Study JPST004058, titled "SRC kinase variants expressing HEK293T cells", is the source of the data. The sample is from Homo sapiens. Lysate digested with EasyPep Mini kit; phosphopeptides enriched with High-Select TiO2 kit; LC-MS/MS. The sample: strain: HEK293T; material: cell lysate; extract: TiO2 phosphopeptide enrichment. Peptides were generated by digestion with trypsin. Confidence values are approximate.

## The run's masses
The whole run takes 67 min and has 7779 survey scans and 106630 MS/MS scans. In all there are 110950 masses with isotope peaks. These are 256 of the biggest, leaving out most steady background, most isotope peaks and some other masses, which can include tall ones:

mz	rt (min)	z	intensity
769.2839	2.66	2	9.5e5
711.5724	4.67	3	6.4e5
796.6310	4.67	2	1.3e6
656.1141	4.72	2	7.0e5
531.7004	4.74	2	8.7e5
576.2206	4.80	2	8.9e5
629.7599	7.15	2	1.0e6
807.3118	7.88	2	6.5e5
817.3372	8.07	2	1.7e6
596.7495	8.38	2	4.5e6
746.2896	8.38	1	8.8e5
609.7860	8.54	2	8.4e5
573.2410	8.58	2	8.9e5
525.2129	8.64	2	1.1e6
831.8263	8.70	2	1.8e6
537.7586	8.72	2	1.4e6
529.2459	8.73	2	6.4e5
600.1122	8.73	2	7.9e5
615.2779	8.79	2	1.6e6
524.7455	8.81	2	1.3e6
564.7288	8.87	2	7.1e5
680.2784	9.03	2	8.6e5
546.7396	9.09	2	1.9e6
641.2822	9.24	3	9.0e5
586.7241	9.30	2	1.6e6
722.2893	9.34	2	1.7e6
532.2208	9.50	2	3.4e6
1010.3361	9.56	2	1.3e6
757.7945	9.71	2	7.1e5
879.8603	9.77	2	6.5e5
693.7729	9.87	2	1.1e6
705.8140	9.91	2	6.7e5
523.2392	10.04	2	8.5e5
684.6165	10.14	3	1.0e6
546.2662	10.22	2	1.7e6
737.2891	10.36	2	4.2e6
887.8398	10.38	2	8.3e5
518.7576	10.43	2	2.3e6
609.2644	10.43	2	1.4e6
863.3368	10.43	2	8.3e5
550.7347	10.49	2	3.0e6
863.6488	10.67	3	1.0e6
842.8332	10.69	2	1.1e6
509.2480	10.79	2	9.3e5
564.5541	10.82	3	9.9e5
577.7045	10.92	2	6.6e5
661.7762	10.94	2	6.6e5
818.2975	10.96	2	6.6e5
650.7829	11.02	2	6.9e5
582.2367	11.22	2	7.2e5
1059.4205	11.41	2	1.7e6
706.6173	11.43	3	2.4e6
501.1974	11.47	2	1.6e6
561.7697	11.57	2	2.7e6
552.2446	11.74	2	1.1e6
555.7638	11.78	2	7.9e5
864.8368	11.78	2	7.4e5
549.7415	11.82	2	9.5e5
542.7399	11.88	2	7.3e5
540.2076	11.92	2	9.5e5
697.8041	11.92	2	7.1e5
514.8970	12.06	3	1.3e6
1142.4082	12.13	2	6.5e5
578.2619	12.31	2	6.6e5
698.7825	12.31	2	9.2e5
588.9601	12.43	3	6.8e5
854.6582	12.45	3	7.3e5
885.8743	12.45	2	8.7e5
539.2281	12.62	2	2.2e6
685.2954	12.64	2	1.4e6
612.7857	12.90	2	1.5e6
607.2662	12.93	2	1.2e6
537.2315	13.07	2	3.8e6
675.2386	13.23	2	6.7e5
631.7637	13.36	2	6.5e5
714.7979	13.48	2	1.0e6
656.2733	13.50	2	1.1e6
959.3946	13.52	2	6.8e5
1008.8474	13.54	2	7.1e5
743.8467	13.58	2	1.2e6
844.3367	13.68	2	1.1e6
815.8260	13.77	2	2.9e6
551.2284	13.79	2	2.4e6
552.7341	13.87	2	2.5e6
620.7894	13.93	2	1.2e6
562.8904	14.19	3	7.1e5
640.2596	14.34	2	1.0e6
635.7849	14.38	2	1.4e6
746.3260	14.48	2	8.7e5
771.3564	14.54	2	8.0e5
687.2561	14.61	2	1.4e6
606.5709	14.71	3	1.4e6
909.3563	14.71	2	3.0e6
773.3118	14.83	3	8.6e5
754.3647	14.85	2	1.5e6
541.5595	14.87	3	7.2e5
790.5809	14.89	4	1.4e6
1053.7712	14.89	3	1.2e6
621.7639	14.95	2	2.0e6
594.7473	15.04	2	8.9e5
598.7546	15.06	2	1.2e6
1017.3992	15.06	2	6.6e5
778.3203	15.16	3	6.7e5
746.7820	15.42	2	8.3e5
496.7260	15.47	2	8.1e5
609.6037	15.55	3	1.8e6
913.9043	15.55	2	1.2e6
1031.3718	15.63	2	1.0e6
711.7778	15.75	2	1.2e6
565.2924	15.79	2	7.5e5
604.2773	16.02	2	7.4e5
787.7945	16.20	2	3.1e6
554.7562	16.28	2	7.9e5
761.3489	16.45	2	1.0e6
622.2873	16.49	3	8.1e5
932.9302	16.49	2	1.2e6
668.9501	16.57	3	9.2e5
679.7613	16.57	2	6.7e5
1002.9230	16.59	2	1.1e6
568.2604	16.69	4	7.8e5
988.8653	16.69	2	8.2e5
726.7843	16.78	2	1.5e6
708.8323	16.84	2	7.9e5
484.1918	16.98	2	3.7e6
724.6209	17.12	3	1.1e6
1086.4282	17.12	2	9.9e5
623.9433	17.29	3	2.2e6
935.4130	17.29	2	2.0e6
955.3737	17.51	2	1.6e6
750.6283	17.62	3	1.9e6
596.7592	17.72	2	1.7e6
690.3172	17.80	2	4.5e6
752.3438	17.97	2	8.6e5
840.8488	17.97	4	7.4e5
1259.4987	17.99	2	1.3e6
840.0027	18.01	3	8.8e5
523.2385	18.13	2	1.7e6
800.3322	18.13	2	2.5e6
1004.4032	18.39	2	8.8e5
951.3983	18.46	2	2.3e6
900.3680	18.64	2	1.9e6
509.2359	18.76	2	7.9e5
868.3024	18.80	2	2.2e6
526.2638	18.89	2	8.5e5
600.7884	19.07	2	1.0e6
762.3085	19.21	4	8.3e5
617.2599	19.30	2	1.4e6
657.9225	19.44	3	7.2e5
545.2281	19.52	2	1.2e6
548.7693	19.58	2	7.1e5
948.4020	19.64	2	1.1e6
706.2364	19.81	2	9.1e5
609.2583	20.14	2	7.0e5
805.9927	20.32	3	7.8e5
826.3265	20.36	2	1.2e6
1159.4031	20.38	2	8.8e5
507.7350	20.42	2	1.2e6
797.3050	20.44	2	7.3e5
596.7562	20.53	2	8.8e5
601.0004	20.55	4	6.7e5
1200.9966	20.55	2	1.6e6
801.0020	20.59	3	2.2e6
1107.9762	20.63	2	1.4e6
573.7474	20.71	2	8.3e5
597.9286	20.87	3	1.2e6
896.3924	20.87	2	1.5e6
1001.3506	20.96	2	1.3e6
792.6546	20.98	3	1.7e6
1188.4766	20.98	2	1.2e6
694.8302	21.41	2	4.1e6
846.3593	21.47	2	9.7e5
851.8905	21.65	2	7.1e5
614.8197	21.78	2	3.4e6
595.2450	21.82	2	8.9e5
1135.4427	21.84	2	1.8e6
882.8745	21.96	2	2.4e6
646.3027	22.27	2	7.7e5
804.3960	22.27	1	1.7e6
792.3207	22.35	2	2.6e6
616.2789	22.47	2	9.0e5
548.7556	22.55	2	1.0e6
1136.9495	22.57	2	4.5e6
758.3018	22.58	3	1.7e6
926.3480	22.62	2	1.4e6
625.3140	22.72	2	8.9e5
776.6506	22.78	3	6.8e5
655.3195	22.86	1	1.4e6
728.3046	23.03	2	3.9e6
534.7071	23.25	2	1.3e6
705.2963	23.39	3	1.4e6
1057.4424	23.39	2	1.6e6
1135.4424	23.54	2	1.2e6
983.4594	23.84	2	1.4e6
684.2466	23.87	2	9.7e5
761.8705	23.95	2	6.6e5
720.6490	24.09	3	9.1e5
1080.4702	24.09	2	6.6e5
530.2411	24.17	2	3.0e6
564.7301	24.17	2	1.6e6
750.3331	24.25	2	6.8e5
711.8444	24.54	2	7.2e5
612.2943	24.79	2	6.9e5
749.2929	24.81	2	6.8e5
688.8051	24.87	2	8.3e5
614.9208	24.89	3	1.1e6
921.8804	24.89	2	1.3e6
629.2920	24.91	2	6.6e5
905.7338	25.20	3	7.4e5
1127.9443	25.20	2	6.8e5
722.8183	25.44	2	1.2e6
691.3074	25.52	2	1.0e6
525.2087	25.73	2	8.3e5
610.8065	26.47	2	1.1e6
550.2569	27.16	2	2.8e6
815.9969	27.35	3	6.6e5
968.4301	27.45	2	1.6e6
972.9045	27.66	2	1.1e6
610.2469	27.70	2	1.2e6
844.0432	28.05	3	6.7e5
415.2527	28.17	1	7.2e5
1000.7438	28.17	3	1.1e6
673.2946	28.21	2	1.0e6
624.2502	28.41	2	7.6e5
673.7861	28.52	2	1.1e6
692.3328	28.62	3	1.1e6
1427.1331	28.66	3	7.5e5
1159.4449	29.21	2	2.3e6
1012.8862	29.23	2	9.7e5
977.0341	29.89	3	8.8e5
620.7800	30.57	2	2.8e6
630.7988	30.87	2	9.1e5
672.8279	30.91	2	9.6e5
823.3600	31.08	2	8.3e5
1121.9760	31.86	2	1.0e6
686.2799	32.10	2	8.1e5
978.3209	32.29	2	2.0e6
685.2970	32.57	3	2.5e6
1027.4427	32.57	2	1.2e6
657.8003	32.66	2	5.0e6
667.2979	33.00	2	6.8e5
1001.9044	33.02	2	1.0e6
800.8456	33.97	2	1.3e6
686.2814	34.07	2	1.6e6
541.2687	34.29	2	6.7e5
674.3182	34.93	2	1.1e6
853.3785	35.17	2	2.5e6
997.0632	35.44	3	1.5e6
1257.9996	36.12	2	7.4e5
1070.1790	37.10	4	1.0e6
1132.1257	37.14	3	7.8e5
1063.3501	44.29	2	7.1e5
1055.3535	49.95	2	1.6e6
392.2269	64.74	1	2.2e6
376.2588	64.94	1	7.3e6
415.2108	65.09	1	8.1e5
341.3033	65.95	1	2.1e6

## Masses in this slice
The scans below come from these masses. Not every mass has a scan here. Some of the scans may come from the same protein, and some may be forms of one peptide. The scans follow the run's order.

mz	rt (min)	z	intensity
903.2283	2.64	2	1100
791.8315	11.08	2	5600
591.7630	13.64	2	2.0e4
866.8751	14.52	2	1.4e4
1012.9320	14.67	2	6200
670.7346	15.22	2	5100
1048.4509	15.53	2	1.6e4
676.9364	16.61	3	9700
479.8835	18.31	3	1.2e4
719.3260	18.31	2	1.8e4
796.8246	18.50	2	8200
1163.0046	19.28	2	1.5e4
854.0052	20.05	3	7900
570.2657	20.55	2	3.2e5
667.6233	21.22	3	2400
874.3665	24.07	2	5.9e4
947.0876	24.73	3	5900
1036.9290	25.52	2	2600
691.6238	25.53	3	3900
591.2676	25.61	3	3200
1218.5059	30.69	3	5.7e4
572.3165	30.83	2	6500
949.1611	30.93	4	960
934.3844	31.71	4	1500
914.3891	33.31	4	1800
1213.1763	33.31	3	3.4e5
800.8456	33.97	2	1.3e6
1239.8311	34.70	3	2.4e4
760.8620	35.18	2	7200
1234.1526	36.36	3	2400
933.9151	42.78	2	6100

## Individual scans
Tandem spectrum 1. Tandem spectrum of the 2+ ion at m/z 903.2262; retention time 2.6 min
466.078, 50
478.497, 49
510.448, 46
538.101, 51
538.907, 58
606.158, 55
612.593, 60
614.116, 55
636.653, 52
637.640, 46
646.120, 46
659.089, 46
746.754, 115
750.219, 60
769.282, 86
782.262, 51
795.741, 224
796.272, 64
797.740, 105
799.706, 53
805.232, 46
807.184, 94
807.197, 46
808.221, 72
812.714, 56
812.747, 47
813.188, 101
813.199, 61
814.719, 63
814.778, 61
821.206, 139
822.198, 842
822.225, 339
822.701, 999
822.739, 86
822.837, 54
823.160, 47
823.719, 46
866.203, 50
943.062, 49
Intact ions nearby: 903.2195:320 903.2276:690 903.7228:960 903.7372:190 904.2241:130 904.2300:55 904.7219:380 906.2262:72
Peak labels: none
Interpretation: unidentified

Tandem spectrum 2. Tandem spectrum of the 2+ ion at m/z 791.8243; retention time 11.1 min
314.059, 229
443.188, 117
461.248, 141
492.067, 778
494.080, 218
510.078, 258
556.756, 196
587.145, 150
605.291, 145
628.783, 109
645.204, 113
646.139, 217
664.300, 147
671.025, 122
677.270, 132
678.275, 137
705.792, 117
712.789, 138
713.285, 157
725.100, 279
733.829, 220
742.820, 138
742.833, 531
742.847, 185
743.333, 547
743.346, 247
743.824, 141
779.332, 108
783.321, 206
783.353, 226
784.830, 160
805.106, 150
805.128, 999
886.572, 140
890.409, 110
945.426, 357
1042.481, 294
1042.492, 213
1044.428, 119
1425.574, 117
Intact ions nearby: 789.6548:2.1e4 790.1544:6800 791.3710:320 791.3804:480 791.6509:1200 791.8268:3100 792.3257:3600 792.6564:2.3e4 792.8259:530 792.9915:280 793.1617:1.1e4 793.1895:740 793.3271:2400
Peak labels: b6-H3PO4+ = 443.188, y7+ = 605.291, y15++ = 677.270, y16++ = 712.789, y16++ isotope = 713.285, precursor-H3PO4++ = 742.833, precursor-H3PO4++ isotope = 743.333, y11+ = 945.426, y12+ = 1042.481
Interpretation: SAASGS[Phospho]PGPGEGSAGGEK (prob. 65%); else SAAS[Phospho]GSPGPGEGSAGGEK (prob. 20%)
Positional isomers that this scan does not fully resolve.

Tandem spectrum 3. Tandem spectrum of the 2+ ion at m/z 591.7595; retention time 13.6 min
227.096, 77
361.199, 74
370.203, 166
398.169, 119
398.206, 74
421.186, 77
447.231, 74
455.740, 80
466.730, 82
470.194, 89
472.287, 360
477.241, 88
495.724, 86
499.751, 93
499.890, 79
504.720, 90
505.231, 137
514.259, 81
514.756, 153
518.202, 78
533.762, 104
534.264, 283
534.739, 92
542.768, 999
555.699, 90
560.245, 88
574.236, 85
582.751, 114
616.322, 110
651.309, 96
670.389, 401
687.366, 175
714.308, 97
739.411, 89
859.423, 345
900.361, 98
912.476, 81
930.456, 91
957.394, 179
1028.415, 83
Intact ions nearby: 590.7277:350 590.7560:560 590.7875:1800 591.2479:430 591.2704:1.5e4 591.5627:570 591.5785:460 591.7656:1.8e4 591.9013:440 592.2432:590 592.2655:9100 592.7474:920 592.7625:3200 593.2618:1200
Peak labels: b5+ = 398.169, y9-H2O++ = 470.194, y11-H3PO4++ = 514.259, precursor-H3PO4++ = 542.768, precursor-H2O++ = 582.751, y6-H3PO4+ = 616.322, b8-H2O+ = 651.309, y7-H3PO4+ = 687.366, y6+ = 714.308, y9-H3PO4+ = 859.423, y8+ = 900.361, y10-H3PO4+ = 930.456, y9+ = 957.394, y10+ = 1028.415
Interpretation: GPAGDATVAS[Phospho]EK (prob. 65%); else GPAGDAT[Phospho]VASEK (prob. 30%)
Positional isomers that this scan does not fully resolve.

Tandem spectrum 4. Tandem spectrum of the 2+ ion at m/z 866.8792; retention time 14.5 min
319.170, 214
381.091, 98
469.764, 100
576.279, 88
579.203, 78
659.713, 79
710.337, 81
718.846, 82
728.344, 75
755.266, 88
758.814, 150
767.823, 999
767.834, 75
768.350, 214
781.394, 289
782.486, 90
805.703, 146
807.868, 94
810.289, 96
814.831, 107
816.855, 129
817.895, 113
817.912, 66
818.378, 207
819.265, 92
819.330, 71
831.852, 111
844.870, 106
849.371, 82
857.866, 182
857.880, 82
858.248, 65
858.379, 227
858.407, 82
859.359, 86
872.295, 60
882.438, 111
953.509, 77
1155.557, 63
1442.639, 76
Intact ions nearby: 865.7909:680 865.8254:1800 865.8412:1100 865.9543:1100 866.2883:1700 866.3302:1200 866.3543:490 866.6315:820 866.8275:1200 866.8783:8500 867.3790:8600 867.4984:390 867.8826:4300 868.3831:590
Peak labels: y3+ = 319.170, b4+ = 579.203, y13-H2O++ = 758.814, y13++ = 767.823, y7+ = 781.394, precursor-H3PO4++ = 817.895, precursor-H2O++ = 857.866, y8+ = 882.438
Interpretation: TPHY[Phospho]GSQTPLHDGSR (prob. 80%); else TPHYGS[Phospho]QTPLHDGSR (prob. 10%)
Positional isomers that this scan does not fully resolve.

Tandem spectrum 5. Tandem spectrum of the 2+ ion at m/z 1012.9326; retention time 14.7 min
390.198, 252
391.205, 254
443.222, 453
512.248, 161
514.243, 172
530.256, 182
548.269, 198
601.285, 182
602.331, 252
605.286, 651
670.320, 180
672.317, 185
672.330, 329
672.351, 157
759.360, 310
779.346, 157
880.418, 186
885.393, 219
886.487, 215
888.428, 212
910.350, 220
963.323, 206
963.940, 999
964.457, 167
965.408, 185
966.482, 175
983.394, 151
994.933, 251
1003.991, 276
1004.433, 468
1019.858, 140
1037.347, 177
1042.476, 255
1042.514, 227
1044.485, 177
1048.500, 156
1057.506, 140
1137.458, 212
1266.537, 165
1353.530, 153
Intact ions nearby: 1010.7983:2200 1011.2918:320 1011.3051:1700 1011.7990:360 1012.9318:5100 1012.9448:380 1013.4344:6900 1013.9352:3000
Peak labels: y4+ = 390.198, b6+ = 443.222, b7-H2O+ = 512.248, b7+ = 530.256, y6+ = 548.269, b8+ = 601.285, y7+ = 605.286, b9+ = 672.330, b10+ = 759.360, b12-H3PO4+ = 885.393, precursor-H3PO4++ = 963.940, b12+ = 983.394, y12+ = 1042.476, b14+ = 1137.458, y15+ = 1353.530
Interpretation: ASAAAASAASGS[Phospho]PGPGEGSAGGEK (prob. 85%)

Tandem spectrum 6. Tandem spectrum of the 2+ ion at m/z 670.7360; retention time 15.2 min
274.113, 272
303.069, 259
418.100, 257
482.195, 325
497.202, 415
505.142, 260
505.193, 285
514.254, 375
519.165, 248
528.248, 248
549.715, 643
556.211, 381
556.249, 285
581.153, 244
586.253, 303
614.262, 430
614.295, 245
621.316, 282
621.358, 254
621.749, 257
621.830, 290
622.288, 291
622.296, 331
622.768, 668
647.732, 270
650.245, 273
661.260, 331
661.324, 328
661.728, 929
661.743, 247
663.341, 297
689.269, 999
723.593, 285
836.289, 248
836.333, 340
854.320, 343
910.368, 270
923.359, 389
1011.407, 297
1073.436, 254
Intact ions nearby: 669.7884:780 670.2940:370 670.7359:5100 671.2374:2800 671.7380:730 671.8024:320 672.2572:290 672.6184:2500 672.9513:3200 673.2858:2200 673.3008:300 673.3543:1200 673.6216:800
Peak labels: b3+ = 505.142, precursor-H3PO4++ = 621.749, precursor-H2O++ = 661.728, y6-H2O+ = 689.269, y7+ = 836.333
Interpretation: NFY[Phospho]ESDDDQK (prob. 45%); else NFYES[Phospho]DDDQK (prob. 10%)
Positional isomers that this scan does not fully resolve.

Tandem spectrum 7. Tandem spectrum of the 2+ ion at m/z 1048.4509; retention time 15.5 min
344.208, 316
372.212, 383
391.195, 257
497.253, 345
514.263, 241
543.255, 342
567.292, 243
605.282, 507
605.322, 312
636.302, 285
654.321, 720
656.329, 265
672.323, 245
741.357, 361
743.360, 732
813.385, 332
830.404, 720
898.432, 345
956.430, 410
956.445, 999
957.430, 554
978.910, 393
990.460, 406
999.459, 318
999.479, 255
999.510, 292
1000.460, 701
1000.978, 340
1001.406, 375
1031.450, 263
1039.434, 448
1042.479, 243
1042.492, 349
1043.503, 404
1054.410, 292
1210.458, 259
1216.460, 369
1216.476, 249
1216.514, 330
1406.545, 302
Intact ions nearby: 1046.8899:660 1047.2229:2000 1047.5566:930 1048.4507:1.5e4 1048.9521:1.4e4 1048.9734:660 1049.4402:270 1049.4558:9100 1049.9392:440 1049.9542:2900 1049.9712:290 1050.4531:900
Relative to scan 5, this peptide measures about 71.04 Da heavier. Shared peaks include that scan's y7+ and y12+. Moved by the same mass: scan 5's b6+ to 514.263 (b7+ here), b8+ to 672.323 (b9+ here), b9+ to 743.360 (b10+ here), b10+ to 830.404 (b11+ here), b12+ to 1054.410 (b13+ here).
Peak labels: b7+ = 514.263, y7+ = 605.282, b9-H2O+ = 654.321, b9+ = 672.323, b10+ = 743.360, b11+ = 830.404, b13-H3PO4+ = 956.445, precursor-H3PO4++ = 999.459, precursor-H2O++ = 1039.434, y12+ = 1042.479, b13+ = 1054.410, y16-H2O+ = 1406.545
Interpretation: AASAAAASAASGS[Phospho]PGPGEGSAGGEK (prob. 55%); else AASAAAASAAS[Phospho]GSPGPGEGSAGGEK (prob. 25%)
Positional isomers that this scan does not fully resolve.

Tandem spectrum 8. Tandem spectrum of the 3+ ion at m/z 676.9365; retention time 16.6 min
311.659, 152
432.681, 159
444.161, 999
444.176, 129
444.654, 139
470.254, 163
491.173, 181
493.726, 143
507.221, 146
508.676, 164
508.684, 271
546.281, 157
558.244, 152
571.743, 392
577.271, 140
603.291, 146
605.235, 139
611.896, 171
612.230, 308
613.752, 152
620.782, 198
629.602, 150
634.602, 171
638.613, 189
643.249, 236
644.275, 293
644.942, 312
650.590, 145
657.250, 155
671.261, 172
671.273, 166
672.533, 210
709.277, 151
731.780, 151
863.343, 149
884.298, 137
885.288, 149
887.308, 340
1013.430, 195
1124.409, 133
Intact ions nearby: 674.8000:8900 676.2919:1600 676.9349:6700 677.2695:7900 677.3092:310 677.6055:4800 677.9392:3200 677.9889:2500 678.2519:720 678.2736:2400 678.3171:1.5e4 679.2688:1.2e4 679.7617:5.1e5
Peak labels: y8++ = 507.221, precursor-H3PO4+++ = 644.275, precursor-NH3+++ = 671.261, y8+ = 1013.430
Interpretation: YADLT[Phospho]EDQLPS[Phospho]C[Carbamidomethyl]ESLK (prob. 30%); else YADLT[Phospho]EDQLPSC[Carbamidomethyl]ES[Phospho]LK (prob. 15%); else YADLTEDQLPS[Phospho]C[Carbamidomethyl]ES[Phospho]LK (prob. 5%); else Y[Phospho]ADLTEDQLPS[Phospho]C[Carbamidomethyl]ESLK (prob. 5%)
Positional isomers that this scan does not fully resolve.

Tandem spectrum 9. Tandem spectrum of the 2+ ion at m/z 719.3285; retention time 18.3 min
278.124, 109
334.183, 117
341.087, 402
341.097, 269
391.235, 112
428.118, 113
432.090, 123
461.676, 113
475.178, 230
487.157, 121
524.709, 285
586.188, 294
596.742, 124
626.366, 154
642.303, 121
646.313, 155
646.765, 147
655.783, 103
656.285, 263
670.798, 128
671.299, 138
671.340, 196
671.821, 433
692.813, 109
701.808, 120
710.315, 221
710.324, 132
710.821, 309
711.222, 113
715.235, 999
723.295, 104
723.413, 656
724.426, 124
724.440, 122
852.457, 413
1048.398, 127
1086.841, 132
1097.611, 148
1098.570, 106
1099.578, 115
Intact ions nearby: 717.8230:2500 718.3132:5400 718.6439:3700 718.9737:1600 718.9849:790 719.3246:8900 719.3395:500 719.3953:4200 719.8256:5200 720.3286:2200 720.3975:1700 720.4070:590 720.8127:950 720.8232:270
Peak labels: b2+ = 341.087, b3+ = 428.118, b8++ = 475.178, b9++ = 524.709, b5+ = 586.188, b11++ = 596.742, y6+ = 626.366, y12++ = 670.798, y12++ isotope = 671.299, precursor-H2O++ = 710.315, precursor-NH3++ = 710.821, b6+ = 715.235, y7+ = 723.413, y8+ = 852.457, b9+ = 1048.398
Interpretation: PY[Phospho]SSAEPHVSGVK (prob. 99%)

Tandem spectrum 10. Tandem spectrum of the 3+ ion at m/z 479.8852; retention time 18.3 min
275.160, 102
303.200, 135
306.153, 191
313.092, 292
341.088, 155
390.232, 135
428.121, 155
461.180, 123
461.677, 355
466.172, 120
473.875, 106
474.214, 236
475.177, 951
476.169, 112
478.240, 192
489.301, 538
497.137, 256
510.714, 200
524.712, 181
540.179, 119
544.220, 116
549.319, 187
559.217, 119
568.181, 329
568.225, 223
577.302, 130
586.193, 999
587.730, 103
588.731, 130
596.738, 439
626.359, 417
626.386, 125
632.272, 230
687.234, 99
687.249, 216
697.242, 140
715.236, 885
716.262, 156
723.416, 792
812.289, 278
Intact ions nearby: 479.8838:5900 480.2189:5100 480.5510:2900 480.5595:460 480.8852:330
The same neutral mass as scan 9, at another charge and at about the same time. The peaks in common include that scan's b3+, b5+, b6+, b8++, b9++, b11++, y6+ and y7+.
Peak labels: y3+ = 303.200, a2+ = 313.092, b2+ = 341.088, y4+ = 390.232, b3+ = 428.121, b8-H2O++ = 466.172, precursor-H2O+++ = 473.875, precursor-NH3+++ = 474.214, b8++ = 475.177, internal PHVSG = 478.240, y5+ = 489.301, b4-H2O+ = 497.137, b9++ = 524.712, b10-H2O++ = 559.217, b5-H2O+ = 568.181, b10++ = 568.225, b5+ = 586.193, b11-H2O++ = 587.730, b11++ = 596.738, y6+ = 626.359, a6+ = 687.234, b6+ = 715.236, y7+ = 723.416, b7+ = 812.289
Interpretation: PY[Phospho]SSAEPHVSGVK (prob. 99%)

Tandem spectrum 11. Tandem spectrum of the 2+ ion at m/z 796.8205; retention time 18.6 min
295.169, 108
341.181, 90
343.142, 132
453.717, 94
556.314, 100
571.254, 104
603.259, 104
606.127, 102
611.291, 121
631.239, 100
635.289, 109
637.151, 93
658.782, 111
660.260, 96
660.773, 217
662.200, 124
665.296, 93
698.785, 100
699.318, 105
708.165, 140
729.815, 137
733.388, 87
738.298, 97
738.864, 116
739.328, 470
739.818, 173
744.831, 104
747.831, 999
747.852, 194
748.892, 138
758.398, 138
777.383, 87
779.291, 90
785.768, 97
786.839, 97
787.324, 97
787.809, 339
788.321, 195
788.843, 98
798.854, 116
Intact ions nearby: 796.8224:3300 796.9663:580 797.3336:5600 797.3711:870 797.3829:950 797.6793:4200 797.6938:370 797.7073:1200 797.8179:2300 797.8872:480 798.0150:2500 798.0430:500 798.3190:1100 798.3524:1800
Peak labels: b3-H2O+ = 343.142, b7-H2O+ = 631.239, y15++ = 660.260, precursor-H3PO4++ = 747.831, y9+ = 777.383, precursor-H2O++ = 787.809, precursor-NH3++ = 788.321
Interpretation: WSSSGSGS[Phospho]GSGSGSLGR (prob. 25%); else WSSSGS[Phospho]GSGSGSGSLGR (prob. 20%)
Positional isomers that this scan does not fully resolve.

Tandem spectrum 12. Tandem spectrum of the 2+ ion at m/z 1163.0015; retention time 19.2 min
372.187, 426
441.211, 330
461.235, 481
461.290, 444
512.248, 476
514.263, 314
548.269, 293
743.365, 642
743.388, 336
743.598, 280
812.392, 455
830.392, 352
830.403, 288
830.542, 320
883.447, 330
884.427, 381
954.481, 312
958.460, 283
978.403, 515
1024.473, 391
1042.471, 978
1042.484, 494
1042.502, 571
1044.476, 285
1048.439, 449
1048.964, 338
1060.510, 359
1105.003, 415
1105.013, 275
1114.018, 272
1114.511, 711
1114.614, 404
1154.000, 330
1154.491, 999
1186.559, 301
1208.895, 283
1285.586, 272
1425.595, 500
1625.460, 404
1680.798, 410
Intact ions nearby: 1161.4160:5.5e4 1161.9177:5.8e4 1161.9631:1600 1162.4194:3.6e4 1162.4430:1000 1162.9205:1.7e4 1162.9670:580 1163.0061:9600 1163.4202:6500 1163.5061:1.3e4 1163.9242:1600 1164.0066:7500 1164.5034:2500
Relative to scan 5, this peptide measures about 300.14 Da heavier. The peaks in common include that scan's y6+ and y12+. Shifted by that mass: scan 5's b6+ to 743.365 (b10+ here), b7+ to 830.403 (b11+ here).
Peak labels: b5+ = 372.187, b6-H2O+ = 441.211, y5+ = 461.235, b7-H2O+ = 512.248, y6+ = 548.269, b10+ = 743.365, b11-H2O+ = 812.392, b11+ = 830.403, b13-H2O+ = 954.481, y12-H2O+ = 1024.473, y12+ = 1042.484, y25++ = 1048.439, precursor-H3PO4++ = 1114.018, precursor-H3PO4++ isotope = 1114.511, precursor-H2O++ = 1154.000, precursor-NH3++ = 1154.491
Interpretation: SAAAASAAAASAASGS[Phospho]PGPGEGSAGGEK (prob. 60%); else SAAAASAAAASAAS[Phospho]GSPGPGEGSAGGEK (prob. 25%)
Positional isomers that this scan does not fully resolve.

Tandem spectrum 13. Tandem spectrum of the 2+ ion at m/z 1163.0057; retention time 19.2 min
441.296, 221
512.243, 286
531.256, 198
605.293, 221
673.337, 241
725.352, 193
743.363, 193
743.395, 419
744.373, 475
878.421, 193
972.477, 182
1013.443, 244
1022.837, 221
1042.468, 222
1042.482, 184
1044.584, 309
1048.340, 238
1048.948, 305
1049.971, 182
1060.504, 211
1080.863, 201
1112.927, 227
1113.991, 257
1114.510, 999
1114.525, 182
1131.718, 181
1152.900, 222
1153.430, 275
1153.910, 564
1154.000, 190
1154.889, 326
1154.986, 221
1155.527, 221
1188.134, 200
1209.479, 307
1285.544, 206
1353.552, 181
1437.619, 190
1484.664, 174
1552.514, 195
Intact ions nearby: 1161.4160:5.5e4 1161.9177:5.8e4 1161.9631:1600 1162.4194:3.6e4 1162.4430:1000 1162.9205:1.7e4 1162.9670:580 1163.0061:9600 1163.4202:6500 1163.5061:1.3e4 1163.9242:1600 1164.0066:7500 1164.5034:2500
Compared with scan 5, the neutral mass is about 300.15 Da heavier. Shared peaks include scan 5's y7+, y12+ and y15+. Shifted by that mass: scan 5's b6+ to 743.363 (b10+ here), b9+ to 972.477 (b13+ here), b14+ to 1437.619 (b18+ here).
Peak labels: b7-H2O+ = 512.243, y7+ = 605.293, b10-H2O+ = 725.352, b10+ = 743.363, b13+ = 972.477, y12+ = 1042.482, precursor-H2O++ = 1154.000, y13+ = 1209.479, y15+ = 1353.552, b18+ = 1437.619, y18-H3PO4+ = 1484.664
Interpretation: SAAAASAAAASAASGS[Phospho]PGPGEGSAGGEK (prob. 60%)

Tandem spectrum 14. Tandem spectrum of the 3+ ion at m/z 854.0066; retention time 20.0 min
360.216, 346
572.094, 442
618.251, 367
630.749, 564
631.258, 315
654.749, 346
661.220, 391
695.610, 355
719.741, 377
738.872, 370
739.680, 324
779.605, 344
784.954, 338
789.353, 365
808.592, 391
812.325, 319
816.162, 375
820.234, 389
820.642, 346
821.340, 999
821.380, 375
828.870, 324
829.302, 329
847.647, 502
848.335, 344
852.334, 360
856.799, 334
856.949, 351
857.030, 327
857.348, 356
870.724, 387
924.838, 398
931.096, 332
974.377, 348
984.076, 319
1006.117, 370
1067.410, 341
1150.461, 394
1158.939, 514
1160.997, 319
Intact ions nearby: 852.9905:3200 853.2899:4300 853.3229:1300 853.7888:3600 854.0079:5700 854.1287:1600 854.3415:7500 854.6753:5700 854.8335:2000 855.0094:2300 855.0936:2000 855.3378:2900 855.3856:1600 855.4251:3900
Peak labels: none
Interpretation: unknown

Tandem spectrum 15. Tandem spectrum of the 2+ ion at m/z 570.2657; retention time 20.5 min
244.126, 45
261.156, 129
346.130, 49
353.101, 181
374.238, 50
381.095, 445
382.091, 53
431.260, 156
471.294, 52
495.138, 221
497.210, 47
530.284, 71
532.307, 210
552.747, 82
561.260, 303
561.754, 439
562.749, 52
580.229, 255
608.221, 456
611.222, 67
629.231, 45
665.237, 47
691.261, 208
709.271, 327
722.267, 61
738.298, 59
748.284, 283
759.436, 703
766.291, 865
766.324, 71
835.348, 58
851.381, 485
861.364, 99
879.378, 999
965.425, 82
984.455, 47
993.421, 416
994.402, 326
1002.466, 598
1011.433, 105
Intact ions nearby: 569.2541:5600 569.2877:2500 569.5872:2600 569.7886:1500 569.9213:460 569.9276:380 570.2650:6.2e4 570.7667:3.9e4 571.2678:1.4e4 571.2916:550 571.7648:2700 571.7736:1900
Peak labels: y2-NH3+ = 244.126, y2+ = 261.156, b6-H2O++ = 346.130, a2+ = 353.101, y3+ = 374.238, b2+ = 381.095, y4+ = 431.260, b4+ = 495.138, b9++ = 497.210, y5+ = 532.307, precursor-H2O++ = 561.260, precursor-NH3++ = 561.754, a5+ = 580.229, b5+ = 608.221, b6-H2O+ = 691.261, b6+ = 709.271, a7+ = 738.298, b7-H2O+ = 748.284, y8+ = 759.436, b7+ = 766.291, a8+ = 851.381, b8-H2O+ = 861.364, b8+ = 879.378, a9+ = 965.425, y9-H2O+ = 984.455, b9+ = 993.421, y9+ = 1002.466
Interpretation: HY[Phospho]GGLTGLNK (prob. 99%)

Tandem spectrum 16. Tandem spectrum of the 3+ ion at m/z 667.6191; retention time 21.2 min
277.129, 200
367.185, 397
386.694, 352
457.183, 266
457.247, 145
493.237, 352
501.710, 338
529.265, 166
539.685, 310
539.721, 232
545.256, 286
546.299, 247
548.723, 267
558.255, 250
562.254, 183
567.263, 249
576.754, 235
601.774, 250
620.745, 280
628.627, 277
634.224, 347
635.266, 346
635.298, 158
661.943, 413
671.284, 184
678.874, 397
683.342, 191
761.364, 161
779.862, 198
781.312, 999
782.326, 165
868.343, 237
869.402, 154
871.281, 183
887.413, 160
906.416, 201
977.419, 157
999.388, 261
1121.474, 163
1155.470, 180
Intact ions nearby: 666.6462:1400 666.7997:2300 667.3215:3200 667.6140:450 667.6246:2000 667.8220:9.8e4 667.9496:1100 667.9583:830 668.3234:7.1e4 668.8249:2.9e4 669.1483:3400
Peak labels: y5-H3PO4+ = 457.247, b10-NH3++ = 493.237, y10-H2O++ = 539.721, y10++ = 548.723, b11-H2O++ = 558.255, b11++ = 567.263, b12-H2O++ = 601.774, y12++ = 620.745, precursor-NH3+++ = 661.943, y13++ = 671.284, y7-H3PO4+ = 683.342, b7+ = 761.364, y16-H3PO4++ = 779.862, y7+ = 781.312, y8+ = 868.343, b9-H2O+ = 887.413, y9+ = 999.388
Interpretation: DKTESVTSGPMSPEGS[Phospho]PSK (prob. 70%); else DKTESVTSGPMSPEGSPS[Phospho]K (prob. 20%)
Positional isomers that this scan does not fully resolve.

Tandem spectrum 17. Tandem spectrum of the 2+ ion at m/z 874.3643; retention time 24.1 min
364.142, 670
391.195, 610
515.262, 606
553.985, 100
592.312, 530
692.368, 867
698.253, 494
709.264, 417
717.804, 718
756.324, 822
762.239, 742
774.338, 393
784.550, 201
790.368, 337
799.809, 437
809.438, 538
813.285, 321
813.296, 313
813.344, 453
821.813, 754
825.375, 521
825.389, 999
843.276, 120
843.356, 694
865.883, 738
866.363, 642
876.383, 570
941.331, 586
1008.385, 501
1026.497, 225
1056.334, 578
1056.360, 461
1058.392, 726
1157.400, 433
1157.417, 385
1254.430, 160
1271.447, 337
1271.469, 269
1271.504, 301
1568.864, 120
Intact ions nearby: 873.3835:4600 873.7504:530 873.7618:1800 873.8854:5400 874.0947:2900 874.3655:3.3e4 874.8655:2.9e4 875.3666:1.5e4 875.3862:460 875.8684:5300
Peak labels: b6+ = 692.368, y6+ = 698.253, b7-NH3+ = 790.368, y7+ = 813.285, precursor-H3PO4++ = 825.375, y8-H3PO4+ = 843.356, y8+ = 941.331, y9+ = 1056.360, y10+ = 1157.417, y11-NH3+ = 1254.430, y11+ = 1271.447
Interpretation: VTLYNTDQDGSDS[Phospho]PR (prob. 75%); else VTLYNTDQDGS[Phospho]DSPR (prob. 15%)
Positional isomers that this scan does not fully resolve.

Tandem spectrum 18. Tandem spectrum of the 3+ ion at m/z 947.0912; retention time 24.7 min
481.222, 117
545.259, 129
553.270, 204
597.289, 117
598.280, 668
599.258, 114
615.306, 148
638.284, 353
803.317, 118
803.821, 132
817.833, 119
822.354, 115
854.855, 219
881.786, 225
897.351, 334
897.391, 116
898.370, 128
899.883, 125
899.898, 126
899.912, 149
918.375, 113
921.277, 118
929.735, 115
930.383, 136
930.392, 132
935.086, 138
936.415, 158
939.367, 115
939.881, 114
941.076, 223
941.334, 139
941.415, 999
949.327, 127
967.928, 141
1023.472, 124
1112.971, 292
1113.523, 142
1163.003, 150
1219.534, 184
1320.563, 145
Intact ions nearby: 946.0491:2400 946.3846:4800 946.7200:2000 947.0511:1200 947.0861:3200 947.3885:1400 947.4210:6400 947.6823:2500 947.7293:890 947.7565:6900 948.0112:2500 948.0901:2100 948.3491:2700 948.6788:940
Peak labels: y10++ = 545.259, b6-H2O+ = 597.289, b6-NH3+ = 598.280, b6+ = 615.306, y14++ = 803.317, y14++ isotope = 803.821, precursor-H2O+++ = 941.076, precursor-NH3+++ = 941.415, y19++ = 1112.971, y21++ = 1219.534, y23++ = 1320.563
Interpretation: QATTNVYQVQTGSEY[Phospho]TDTSNHSSLK (prob. 20%); else QATTNVYQVQTGSEYTDTSNHS[Phospho]SLK (prob. 10%); else QATTNVYQVQTGSEYTDTSNHSS[Phospho]LK (prob. 10%); else QATTNVYQVQTGS[Phospho]EYTDTSNHSSLK (prob. 5%)
Positional isomers that this scan does not fully resolve.

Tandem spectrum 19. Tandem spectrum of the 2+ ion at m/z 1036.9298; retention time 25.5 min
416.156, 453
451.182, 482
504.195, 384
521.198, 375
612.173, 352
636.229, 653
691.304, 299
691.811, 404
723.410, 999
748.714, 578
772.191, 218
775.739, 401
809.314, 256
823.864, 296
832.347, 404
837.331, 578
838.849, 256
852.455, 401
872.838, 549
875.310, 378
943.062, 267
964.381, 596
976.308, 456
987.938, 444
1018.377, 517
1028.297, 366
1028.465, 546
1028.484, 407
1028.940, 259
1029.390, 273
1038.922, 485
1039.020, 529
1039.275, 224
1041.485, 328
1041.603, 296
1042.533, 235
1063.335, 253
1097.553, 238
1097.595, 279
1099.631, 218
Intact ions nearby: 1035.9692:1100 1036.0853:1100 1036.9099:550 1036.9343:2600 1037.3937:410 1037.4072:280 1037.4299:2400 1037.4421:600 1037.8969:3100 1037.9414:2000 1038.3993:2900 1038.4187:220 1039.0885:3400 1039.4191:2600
Compared with scan 9, this peptide measures about 635.20 Da heavier. Shared peaks include scan 9's y7+ and y8+. Shifted by that mass: scan 9's b2+ to 976.308 (b9+ here), b3+ to 1063.335 (b10+ here).
Peak labels: b6+ = 521.198, b7+ = 636.229, y7+ = 723.410, y8+ = 852.455, b9+ = 976.308, precursor-H3PO4++ = 987.938, b10+ = 1063.335, y11+ = 1097.553
Interpretation: GFGSGDDPY[Phospho]SSAEPHVSGVK (prob. 85%)

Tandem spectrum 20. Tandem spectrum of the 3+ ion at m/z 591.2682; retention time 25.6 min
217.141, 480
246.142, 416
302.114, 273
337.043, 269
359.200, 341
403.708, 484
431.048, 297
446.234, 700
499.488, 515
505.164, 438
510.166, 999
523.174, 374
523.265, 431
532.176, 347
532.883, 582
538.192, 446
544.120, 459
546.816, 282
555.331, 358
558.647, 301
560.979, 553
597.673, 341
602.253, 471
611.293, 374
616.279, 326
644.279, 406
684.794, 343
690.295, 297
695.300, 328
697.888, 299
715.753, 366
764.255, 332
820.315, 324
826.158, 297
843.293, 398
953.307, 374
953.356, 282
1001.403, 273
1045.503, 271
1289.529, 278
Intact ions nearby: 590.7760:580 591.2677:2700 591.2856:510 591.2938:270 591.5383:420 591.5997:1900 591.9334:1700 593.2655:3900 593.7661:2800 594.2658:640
Peak labels: y5+ = 555.331, y11++ = 644.279, y12-H2O++ = 684.794, b9+ = 1001.403
Interpretation: INSAVY[Phospho]SADESLSAHK (prob. 50%)

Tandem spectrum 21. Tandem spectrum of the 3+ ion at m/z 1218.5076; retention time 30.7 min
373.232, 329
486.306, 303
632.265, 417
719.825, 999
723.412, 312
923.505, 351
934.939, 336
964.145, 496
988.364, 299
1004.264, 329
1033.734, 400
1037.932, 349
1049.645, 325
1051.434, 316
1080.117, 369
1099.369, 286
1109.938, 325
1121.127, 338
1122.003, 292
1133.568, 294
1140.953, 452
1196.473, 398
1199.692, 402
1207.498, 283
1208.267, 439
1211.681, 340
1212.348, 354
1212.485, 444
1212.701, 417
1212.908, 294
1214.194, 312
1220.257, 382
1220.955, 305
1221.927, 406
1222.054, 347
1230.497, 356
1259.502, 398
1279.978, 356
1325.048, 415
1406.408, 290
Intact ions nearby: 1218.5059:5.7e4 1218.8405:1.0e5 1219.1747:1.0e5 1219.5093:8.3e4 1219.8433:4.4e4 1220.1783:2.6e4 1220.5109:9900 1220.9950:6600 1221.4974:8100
Peak labels: b7+ = 632.265, y7+ = 723.412, y9+ = 923.505, b10-NH3+ = 988.364, y21-NH3++ = 1109.938, precursor-H2O+++ = 1212.485, y25++ = 1325.048
Interpretation: QGSGSSQPM[Oxidation]EVQEGYGFGSGDDPY[Phospho]SSAEPHVSGVK (prob. 30%); else QGSGSSQPM[Oxidation]EVQEGY[Phospho]GFGSGDDPYSSAEPHVSGVK (prob. 15%); else QGSGSSQPM[Oxidation]EVQEGYGFGSGDDPYSS[Phospho]AEPHVSGVK (prob. 10%)
Positional isomers that this scan does not fully resolve.

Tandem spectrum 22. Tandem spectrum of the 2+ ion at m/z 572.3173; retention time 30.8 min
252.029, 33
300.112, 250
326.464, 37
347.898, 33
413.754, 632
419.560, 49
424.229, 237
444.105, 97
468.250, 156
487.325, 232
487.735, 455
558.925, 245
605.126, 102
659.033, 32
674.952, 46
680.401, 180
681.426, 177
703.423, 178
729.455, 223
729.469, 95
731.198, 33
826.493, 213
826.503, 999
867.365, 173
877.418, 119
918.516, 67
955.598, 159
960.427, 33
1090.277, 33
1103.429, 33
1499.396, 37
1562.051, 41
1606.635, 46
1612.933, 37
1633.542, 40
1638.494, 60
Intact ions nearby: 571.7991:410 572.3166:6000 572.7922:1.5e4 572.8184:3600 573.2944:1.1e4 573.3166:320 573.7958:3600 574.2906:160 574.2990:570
Peak labels: y7++ = 413.754, y4+ = 487.325, internal PELIQV = 680.401, y6+ = 729.455, y7+ = 826.503
Interpretation: STEPELIQVK (prob. 90%)

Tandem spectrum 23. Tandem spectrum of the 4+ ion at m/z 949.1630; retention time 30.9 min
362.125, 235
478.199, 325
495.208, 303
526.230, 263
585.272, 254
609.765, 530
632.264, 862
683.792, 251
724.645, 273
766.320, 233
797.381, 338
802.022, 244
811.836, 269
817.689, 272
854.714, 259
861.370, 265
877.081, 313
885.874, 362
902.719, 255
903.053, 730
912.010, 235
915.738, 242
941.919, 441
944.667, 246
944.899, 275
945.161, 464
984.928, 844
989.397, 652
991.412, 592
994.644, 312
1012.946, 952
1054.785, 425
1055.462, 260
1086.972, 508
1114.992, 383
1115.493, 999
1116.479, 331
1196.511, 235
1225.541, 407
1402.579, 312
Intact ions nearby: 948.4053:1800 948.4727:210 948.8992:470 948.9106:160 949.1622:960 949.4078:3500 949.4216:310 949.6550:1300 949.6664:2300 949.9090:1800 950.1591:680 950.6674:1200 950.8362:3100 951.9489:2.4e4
Peak labels: internal PMEVQ = 585.272, b7+ = 632.264, y20+++ = 724.645, y14++ = 797.381, y25+++ = 902.719, y25+++ isotope = 903.053, precursor-H2O++++ = 944.667, precursor-NH3++++ = 944.899, b10+ = 989.397, y19++ = 1012.946, y29+++ = 1054.785, y21++ = 1114.992, y21++ isotope = 1115.493, y22++ = 1196.511, b14+ = 1402.579
Interpretation: QGSGSSQPMEVQEGYGFGSGDDPY[Phospho]SSAEPHVSGVKR (prob. 60%)

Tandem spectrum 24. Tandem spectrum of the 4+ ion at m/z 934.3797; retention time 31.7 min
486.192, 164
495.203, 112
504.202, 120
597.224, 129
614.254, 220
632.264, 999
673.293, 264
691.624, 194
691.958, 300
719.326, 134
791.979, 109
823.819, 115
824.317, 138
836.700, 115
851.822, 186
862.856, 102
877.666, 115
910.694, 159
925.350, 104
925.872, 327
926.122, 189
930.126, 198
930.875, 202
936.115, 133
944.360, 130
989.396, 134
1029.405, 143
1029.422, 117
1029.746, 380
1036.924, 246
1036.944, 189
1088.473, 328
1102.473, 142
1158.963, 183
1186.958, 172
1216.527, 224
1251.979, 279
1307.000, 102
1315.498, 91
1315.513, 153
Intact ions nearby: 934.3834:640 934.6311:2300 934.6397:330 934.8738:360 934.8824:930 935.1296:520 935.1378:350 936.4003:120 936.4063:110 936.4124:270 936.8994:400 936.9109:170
Peak labels: b6-H2O+ = 486.192, b6+ = 504.202, b7-H2O+ = 614.254, b7+ = 632.264, y20+++ = 691.624, y20+++ isotope = 691.958, y13++ = 719.326, y16++ = 862.856, y18-H2O++ = 925.872, y20++ = 1036.924, y22++ = 1186.958, y24-NH3++ = 1307.000, y24++ = 1315.513
Interpretation: QGSGSSQPM[Oxidation]EVQEGY[Phospho]GFGSGDDPY[Phospho]SSAEPHVSGVK selected as M+1 (prob. 30%); else QGSGSSQPM[Oxidation]EVQEGYGFGS[Phospho]GDDPYSSAEPHVS[Phospho]GVK selected as M+1 (prob. 10%); else QGSGSSQPM[Oxidation]EVQEGY[Phospho]GFGSGDDPYSSAEPHVS[Phospho]GVK selected as M+1 (prob. 5%); else QGSGSSQPM[Oxidation]EVQEGYGFGS[Phospho]GDDPY[Phospho]SSAEPHVSGVK selected as M+1 (prob. 5%)
Positional isomers that this scan does not fully resolve.

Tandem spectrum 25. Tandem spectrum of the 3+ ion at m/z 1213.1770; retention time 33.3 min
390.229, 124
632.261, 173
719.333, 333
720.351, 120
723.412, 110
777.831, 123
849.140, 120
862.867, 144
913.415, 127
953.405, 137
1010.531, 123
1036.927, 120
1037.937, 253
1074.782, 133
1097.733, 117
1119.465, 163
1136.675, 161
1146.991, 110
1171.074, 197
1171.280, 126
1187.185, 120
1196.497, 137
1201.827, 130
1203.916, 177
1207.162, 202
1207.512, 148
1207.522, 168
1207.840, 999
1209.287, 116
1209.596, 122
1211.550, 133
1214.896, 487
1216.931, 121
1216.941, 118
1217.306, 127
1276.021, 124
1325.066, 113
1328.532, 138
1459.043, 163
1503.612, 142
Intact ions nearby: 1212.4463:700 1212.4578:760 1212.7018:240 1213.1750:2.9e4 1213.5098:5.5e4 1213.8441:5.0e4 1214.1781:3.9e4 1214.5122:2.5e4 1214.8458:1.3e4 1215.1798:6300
Peak labels: y4+ = 390.229, b7+ = 632.261, y13++ = 719.333, y7+ = 723.412, y16++ = 862.867, y10+ = 1010.531, y20++ = 1036.927, y22++ = 1146.991, precursor-H2O+++ = 1207.162, precursor-NH3+++ = 1207.512, y25++ = 1325.066, b13-NH3+ = 1328.532, y28++ = 1503.612
Interpretation: QGSGSSQPMEVQEGYGFGSGDDPY[Phospho]SSAEPHVSGVK (prob. 65%); else QGSGSSQPMEVQEGYGFGSGDDPYS[Phospho]SAEPHVSGVK (prob. 15%)
Positional isomers that this scan does not fully resolve.

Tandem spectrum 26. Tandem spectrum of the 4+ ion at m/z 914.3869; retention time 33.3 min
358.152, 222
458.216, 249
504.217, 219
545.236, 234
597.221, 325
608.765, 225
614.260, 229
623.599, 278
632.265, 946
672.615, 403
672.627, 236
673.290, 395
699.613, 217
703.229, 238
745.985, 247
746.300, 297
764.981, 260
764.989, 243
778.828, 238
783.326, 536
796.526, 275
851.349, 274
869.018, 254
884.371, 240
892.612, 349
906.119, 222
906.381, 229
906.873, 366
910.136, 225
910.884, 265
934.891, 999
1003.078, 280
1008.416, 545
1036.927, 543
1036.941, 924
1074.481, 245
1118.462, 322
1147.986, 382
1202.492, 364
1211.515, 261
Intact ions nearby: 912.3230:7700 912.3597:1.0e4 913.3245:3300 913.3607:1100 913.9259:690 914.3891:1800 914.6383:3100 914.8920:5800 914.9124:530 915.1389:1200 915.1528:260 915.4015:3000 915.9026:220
Peak labels: internal M[Oxidation]EVQ = 504.217, b7-H2O+ = 614.260, y18+++ = 623.599, b7+ = 632.265, y19+++ = 672.615, y21+++ = 745.985, y22+++ = 764.989, y17++ = 906.381, y18++ = 934.891, y19++ = 1008.416, y20++ = 1036.927, y21++ = 1118.462, y23-H2O++ = 1202.492, y23++ = 1211.515
Interpretation: QGSGSSQPM[Oxidation]EVQEGYGFGSGDDPY[Phospho]SSAEPHVSGVK selected as M+1 (prob. 60%)

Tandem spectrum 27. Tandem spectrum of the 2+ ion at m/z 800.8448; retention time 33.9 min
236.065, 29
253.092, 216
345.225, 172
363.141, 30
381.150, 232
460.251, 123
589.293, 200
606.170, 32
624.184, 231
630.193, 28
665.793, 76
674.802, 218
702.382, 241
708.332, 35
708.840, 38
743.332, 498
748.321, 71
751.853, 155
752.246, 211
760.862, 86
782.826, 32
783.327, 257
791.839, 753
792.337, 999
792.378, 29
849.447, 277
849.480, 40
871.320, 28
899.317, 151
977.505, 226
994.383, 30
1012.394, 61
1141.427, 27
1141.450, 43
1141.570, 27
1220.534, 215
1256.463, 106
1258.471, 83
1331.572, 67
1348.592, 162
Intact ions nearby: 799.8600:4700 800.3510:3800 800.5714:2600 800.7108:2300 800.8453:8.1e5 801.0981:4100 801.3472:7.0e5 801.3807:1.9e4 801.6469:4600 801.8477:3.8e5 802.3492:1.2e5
Peak labels: b2+ = 253.092, y3+ = 345.225, b3-H2O+ = 363.141, b3+ = 381.150, y4+ = 460.251, y5+ = 589.293, b4-H2O+ = 606.170, b4+ = 624.184, y10-H2O++ = 665.793, y10++ = 674.802, y6+ = 702.382, y11++ = 743.332, precursor-H3PO4++ = 751.853, b5+ = 752.246, precursor-H2O++ = 791.839, precursor-NH3++ = 792.337, y7+ = 849.447, a6+ = 871.320, b6+ = 899.317, y8+ = 977.505, b7-H2O+ = 994.383, b7+ = 1012.394, b8+ = 1141.427, y9+ = 1220.534, b9+ = 1256.463, y10-NH3+ = 1331.572, y10+ = 1348.592
Interpretation: DHQY[Phospho]QFLEDAVR (prob. 99%)

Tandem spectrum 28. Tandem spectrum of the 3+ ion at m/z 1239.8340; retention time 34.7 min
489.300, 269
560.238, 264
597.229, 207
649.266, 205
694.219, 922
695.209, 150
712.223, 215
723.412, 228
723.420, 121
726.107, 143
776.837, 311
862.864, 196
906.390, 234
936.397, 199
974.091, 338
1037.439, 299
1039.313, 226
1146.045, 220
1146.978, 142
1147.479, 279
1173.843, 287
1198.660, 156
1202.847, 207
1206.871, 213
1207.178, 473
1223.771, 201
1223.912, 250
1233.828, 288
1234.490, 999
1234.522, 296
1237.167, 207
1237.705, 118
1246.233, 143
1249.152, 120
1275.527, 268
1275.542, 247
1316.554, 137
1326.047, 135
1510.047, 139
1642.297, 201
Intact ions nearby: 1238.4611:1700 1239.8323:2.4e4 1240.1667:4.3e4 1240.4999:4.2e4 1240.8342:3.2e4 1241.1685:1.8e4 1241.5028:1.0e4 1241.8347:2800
Peak labels: y5+ = 489.300, b7-H2O+ = 694.219, b7-NH3+ = 695.209, b7+ = 712.223, y7+ = 723.412, y14++ = 776.837, y16++ = 862.864, y17++ = 906.390, y22++ = 1146.978, y22++ isotope = 1147.479, precursor-H3PO4+++ = 1207.178, precursor-H2O+++ = 1233.828, y24++ = 1275.527, y25-NH3++ = 1316.554
Interpretation: QGSGS[Phospho]SQPMEVQEGYGFGSGDDPY[Phospho]SSAEPHVSGVK (prob. 15%); else QGS[Phospho]GSSQPMEVQEGYGFGSGDDPY[Phospho]SSAEPHVSGVK (prob. 10%); else QGSGS[Phospho]SQPMEVQEGYGFGSGDDPYSS[Phospho]AEPHVSGVK (prob. 5%); else QGS[Phospho]GSSQPMEVQEGYGFGSGDDPYSS[Phospho]AEPHVSGVK (prob. 5%)
Positional isomers that this scan does not fully resolve.

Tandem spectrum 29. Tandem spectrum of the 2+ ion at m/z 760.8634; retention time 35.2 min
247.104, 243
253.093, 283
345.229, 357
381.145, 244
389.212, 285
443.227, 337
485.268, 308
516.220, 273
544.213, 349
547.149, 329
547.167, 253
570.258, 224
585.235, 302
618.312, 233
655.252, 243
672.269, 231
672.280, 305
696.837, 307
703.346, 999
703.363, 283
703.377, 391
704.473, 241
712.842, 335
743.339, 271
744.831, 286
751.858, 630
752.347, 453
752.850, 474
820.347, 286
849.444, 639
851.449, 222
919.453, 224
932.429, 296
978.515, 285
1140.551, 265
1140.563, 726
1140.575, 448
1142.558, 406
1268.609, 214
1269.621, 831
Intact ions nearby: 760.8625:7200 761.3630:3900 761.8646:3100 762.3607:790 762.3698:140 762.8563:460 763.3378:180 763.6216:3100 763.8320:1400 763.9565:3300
Compared with scan 27, this peptide measures about 79.96 Da lighter. Recurring here: that scan's b2+, b3+, y3+ and y7+. Moved by the same mass: that scan's b4+ to 544.213, b5+ to 672.269, b7+ to 932.429, y9+ to 1140.563, y10+ to 1268.609.
Peak labels: b2+ = 253.093, y3+ = 345.229, b3+ = 381.145, y4-NH3+ = 443.227, a4+ = 516.220, b4+ = 544.213, b5-NH3+ = 655.252, b5+ = 672.269, y11++ = 703.346, precursor-H2O++ = 751.858, precursor-NH3++ = 752.347, precursor-NH3++ isotope = 752.850, y7+ = 849.444, b7+ = 932.429, y9+ = 1140.563, y10+ = 1268.609
Interpretation: DHQYQFLEDAVR (prob. 99%)

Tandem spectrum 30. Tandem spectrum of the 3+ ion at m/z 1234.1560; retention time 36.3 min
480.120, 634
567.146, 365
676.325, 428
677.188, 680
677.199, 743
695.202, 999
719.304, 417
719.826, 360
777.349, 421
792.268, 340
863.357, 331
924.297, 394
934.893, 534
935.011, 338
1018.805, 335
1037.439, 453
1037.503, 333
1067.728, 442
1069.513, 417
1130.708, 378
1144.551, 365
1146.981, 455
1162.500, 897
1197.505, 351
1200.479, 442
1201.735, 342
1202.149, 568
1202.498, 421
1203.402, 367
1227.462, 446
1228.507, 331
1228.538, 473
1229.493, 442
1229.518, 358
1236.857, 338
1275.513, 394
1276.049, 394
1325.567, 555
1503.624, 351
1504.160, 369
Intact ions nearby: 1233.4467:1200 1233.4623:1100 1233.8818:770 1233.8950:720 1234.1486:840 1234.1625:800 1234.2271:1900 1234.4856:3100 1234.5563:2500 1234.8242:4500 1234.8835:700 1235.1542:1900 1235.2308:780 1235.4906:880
Peak labels: b5+ = 480.120, b6+ = 567.146, b7-H2O+ = 677.188, b7+ = 695.202, b8+ = 792.268, y18++ = 934.893, y22++ = 1146.981, y23-H2O++ = 1202.498, y24++ = 1275.513, y28++ = 1503.624
Interpretation: [Gln->pyro-Glu]-QGSGS[Phospho]SQPMEVQEGYGFGSGDDPY[Phospho]SSAEPHVSGVK (prob. 25%); else [Gln->pyro-Glu]-QGS[Phospho]GSSQPMEVQEGYGFGSGDDPY[Phospho]SSAEPHVSGVK (prob. 20%)
Positional isomers that this scan does not fully resolve.

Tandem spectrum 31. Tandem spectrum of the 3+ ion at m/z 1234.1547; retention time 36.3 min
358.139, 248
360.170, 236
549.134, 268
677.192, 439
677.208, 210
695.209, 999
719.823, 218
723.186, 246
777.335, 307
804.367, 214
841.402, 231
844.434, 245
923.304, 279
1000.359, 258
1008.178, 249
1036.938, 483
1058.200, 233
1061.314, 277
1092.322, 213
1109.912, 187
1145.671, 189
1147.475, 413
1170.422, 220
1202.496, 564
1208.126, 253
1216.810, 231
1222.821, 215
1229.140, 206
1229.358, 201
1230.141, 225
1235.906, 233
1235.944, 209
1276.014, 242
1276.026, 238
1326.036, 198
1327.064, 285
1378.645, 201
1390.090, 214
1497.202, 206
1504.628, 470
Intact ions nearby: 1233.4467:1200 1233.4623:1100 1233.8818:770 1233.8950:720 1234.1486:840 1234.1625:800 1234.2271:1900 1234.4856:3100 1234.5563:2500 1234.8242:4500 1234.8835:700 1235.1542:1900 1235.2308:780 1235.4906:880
Peak labels: b6-H2O+ = 549.134, b7-H2O+ = 677.192, b7+ = 695.209, b9+ = 923.304, y20++ = 1036.938, y23-H2O++ = 1202.496
Interpretation: [Gln->pyro-Glu]-QGS[Phospho]GSSQPMEVQEGYGFGSGDDPYSSAEPHVS[Phospho]GVK (prob. 15%); else [Gln->pyro-Glu]-QGSGS[Phospho]SQPMEVQEGYGFGSGDDPYSSAEPHVS[Phospho]GVK (prob. 10%); else [Gln->pyro-Glu]-QGS[Phospho]GSSQPMEVQEGYGFGSGDDPYSS[Phospho]AEPHVSGVK (prob. 5%)
Positional isomers that this scan does not fully resolve.

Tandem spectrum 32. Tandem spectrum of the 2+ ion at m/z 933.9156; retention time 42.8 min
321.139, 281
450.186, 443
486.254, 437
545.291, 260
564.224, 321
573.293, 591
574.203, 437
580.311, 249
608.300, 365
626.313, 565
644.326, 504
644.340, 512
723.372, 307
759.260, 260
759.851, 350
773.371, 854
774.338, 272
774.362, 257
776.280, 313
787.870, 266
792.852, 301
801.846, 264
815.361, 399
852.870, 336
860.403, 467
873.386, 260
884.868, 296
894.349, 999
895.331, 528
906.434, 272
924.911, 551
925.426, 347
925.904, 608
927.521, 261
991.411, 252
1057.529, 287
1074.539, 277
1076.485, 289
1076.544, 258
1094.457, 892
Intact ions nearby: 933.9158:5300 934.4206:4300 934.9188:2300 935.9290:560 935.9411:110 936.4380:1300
Peak labels: y3+ = 321.139, y4+ = 450.186, a6+ = 545.291, y5+ = 564.224, b6+ = 573.293, b7-H2O+ = 626.313, b7+ = 644.326, b8+ = 773.371, y7-NH3+ = 776.280, b9+ = 860.403, y8+ = 894.349, precursor-H2O++ = 924.911, b11+ = 1074.539, y10+ = 1094.457
Interpretation: SGLSDLAESLTNDNETNS (prob. 99%)

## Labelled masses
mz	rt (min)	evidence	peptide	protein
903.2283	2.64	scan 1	no label	-
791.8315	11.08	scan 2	SAASGS[Phospho]PGPGEGSAGGEK (site uncertain)	TRIM28
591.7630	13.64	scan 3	GPAGDATVAS[Phospho]EK (site uncertain)	SLC1A5
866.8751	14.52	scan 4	TPHY[Phospho]GSQTPLHDGSR (site uncertain)	SUPT5H
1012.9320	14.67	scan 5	ASAAAASAASGS[Phospho]PGPGEGSAGGEK	TRIM28
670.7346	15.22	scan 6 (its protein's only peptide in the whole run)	NFY[Phospho]ESDDDQK (only a guess)	AP3B1, if the peptide is right (rests on one peptide)
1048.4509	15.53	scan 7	AASAAAASAASGS[Phospho]PGPGEGSAGGEK (uncertain)	TRIM28, if the peptide is right
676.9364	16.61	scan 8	YADLT[Phospho]EDQLPS[Phospho]C[Carbamidomethyl]ESLK (only a guess)	PGAM1, if the peptide is right
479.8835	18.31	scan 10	PY[Phospho]SSAEPHVSGVK	TRIM28
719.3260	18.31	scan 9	PY[Phospho]SSAEPHVSGVK	TRIM28
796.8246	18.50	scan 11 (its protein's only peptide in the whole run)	WSSSGSGS[Phospho]GSGSGSLGR (only a guess)	ZDHHC18, if the peptide is right (rests on one peptide)
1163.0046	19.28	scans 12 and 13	SAAAASAAAASAASGS[Phospho]PGPGEGSAGGEK (site uncertain)	TRIM28
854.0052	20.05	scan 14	no label	-
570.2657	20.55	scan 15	HY[Phospho]GGLTGLNK	PGAM1 (or a close relative)
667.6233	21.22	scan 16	DKTESVTSGPMSPEGS[Phospho]PSK (site uncertain)	ADD2
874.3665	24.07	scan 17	VTLYNTDQDGSDS[Phospho]PR (site uncertain)	FOXJ3
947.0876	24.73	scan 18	QATTNVYQVQTGSEY[Phospho]TDTSNHSSLK (only a guess)	GIT2, if the peptide is right
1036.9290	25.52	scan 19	GFGSGDDPY[Phospho]SSAEPHVSGVK	TRIM28
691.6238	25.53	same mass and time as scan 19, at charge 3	GFGSGDDPY[Phospho]SSAEPHVSGVK	TRIM28
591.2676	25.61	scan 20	INSAVY[Phospho]SADESLSAHK (uncertain)	PRDM4, if the peptide is right
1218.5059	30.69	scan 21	QGSGSSQPM[Oxidation]EVQEGYGFGSGDDPY[Phospho]SSAEPHVSGVK (only a guess)	TRIM28, if the peptide is right
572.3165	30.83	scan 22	STEPELIQVK	SLC1A5
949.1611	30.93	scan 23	QGSGSSQPMEVQEGYGFGSGDDPY[Phospho]SSAEPHVSGVKR (uncertain)	TRIM28, if the peptide is right
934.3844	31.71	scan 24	QGSGSSQPM[Oxidation]EVQEGY[Phospho]GFGSGDDPY[Phospho]SSAEPHVSGVK selected as M+1 (only a guess)	TRIM28, if the peptide is right
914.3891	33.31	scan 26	QGSGSSQPM[Oxidation]EVQEGYGFGSGDDPY[Phospho]SSAEPHVSGVK selected as M+1 (uncertain)	TRIM28, if the peptide is right
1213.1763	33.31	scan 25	QGSGSSQPMEVQEGYGFGSGDDPY[Phospho]SSAEPHVSGVK (site uncertain)	TRIM28
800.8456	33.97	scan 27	DHQY[Phospho]QFLEDAVR	TRIM28
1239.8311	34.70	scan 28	QGSGS[Phospho]SQPMEVQEGYGFGSGDDPY[Phospho]SSAEPHVSGVK (only a guess)	TRIM28, if the peptide is right
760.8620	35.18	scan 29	DHQYQFLEDAVR	TRIM28
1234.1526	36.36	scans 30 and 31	[Gln->pyro-Glu]-QGSGS[Phospho]SQPMEVQEGYGFGSGDDPY[Phospho]SSAEPHVSGVK (only a guess)	TRIM28, if the peptide is right
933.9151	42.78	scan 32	SGLSDLAESLTNDNETNS	THOC1

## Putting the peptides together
- Scans 2, 5, 9, 10, 12, 19, 25, 27 and 29: 7 peptides of Transcription intermediary factor 1-beta (TRIM28, Q13263). These scans cover residues 4-31, 239-250 and 435-469 of its 835 residues. Scans 7, 13, 21, 23, 24, 26, 28, 30 and 31 may belong here too.
- Scans 3 and 22: 2 peptides of Neutral amino acid transporter B(0) (SLC1A5, Q15758). These scans cover residues 493-502 and 526-537 of its 541 residues.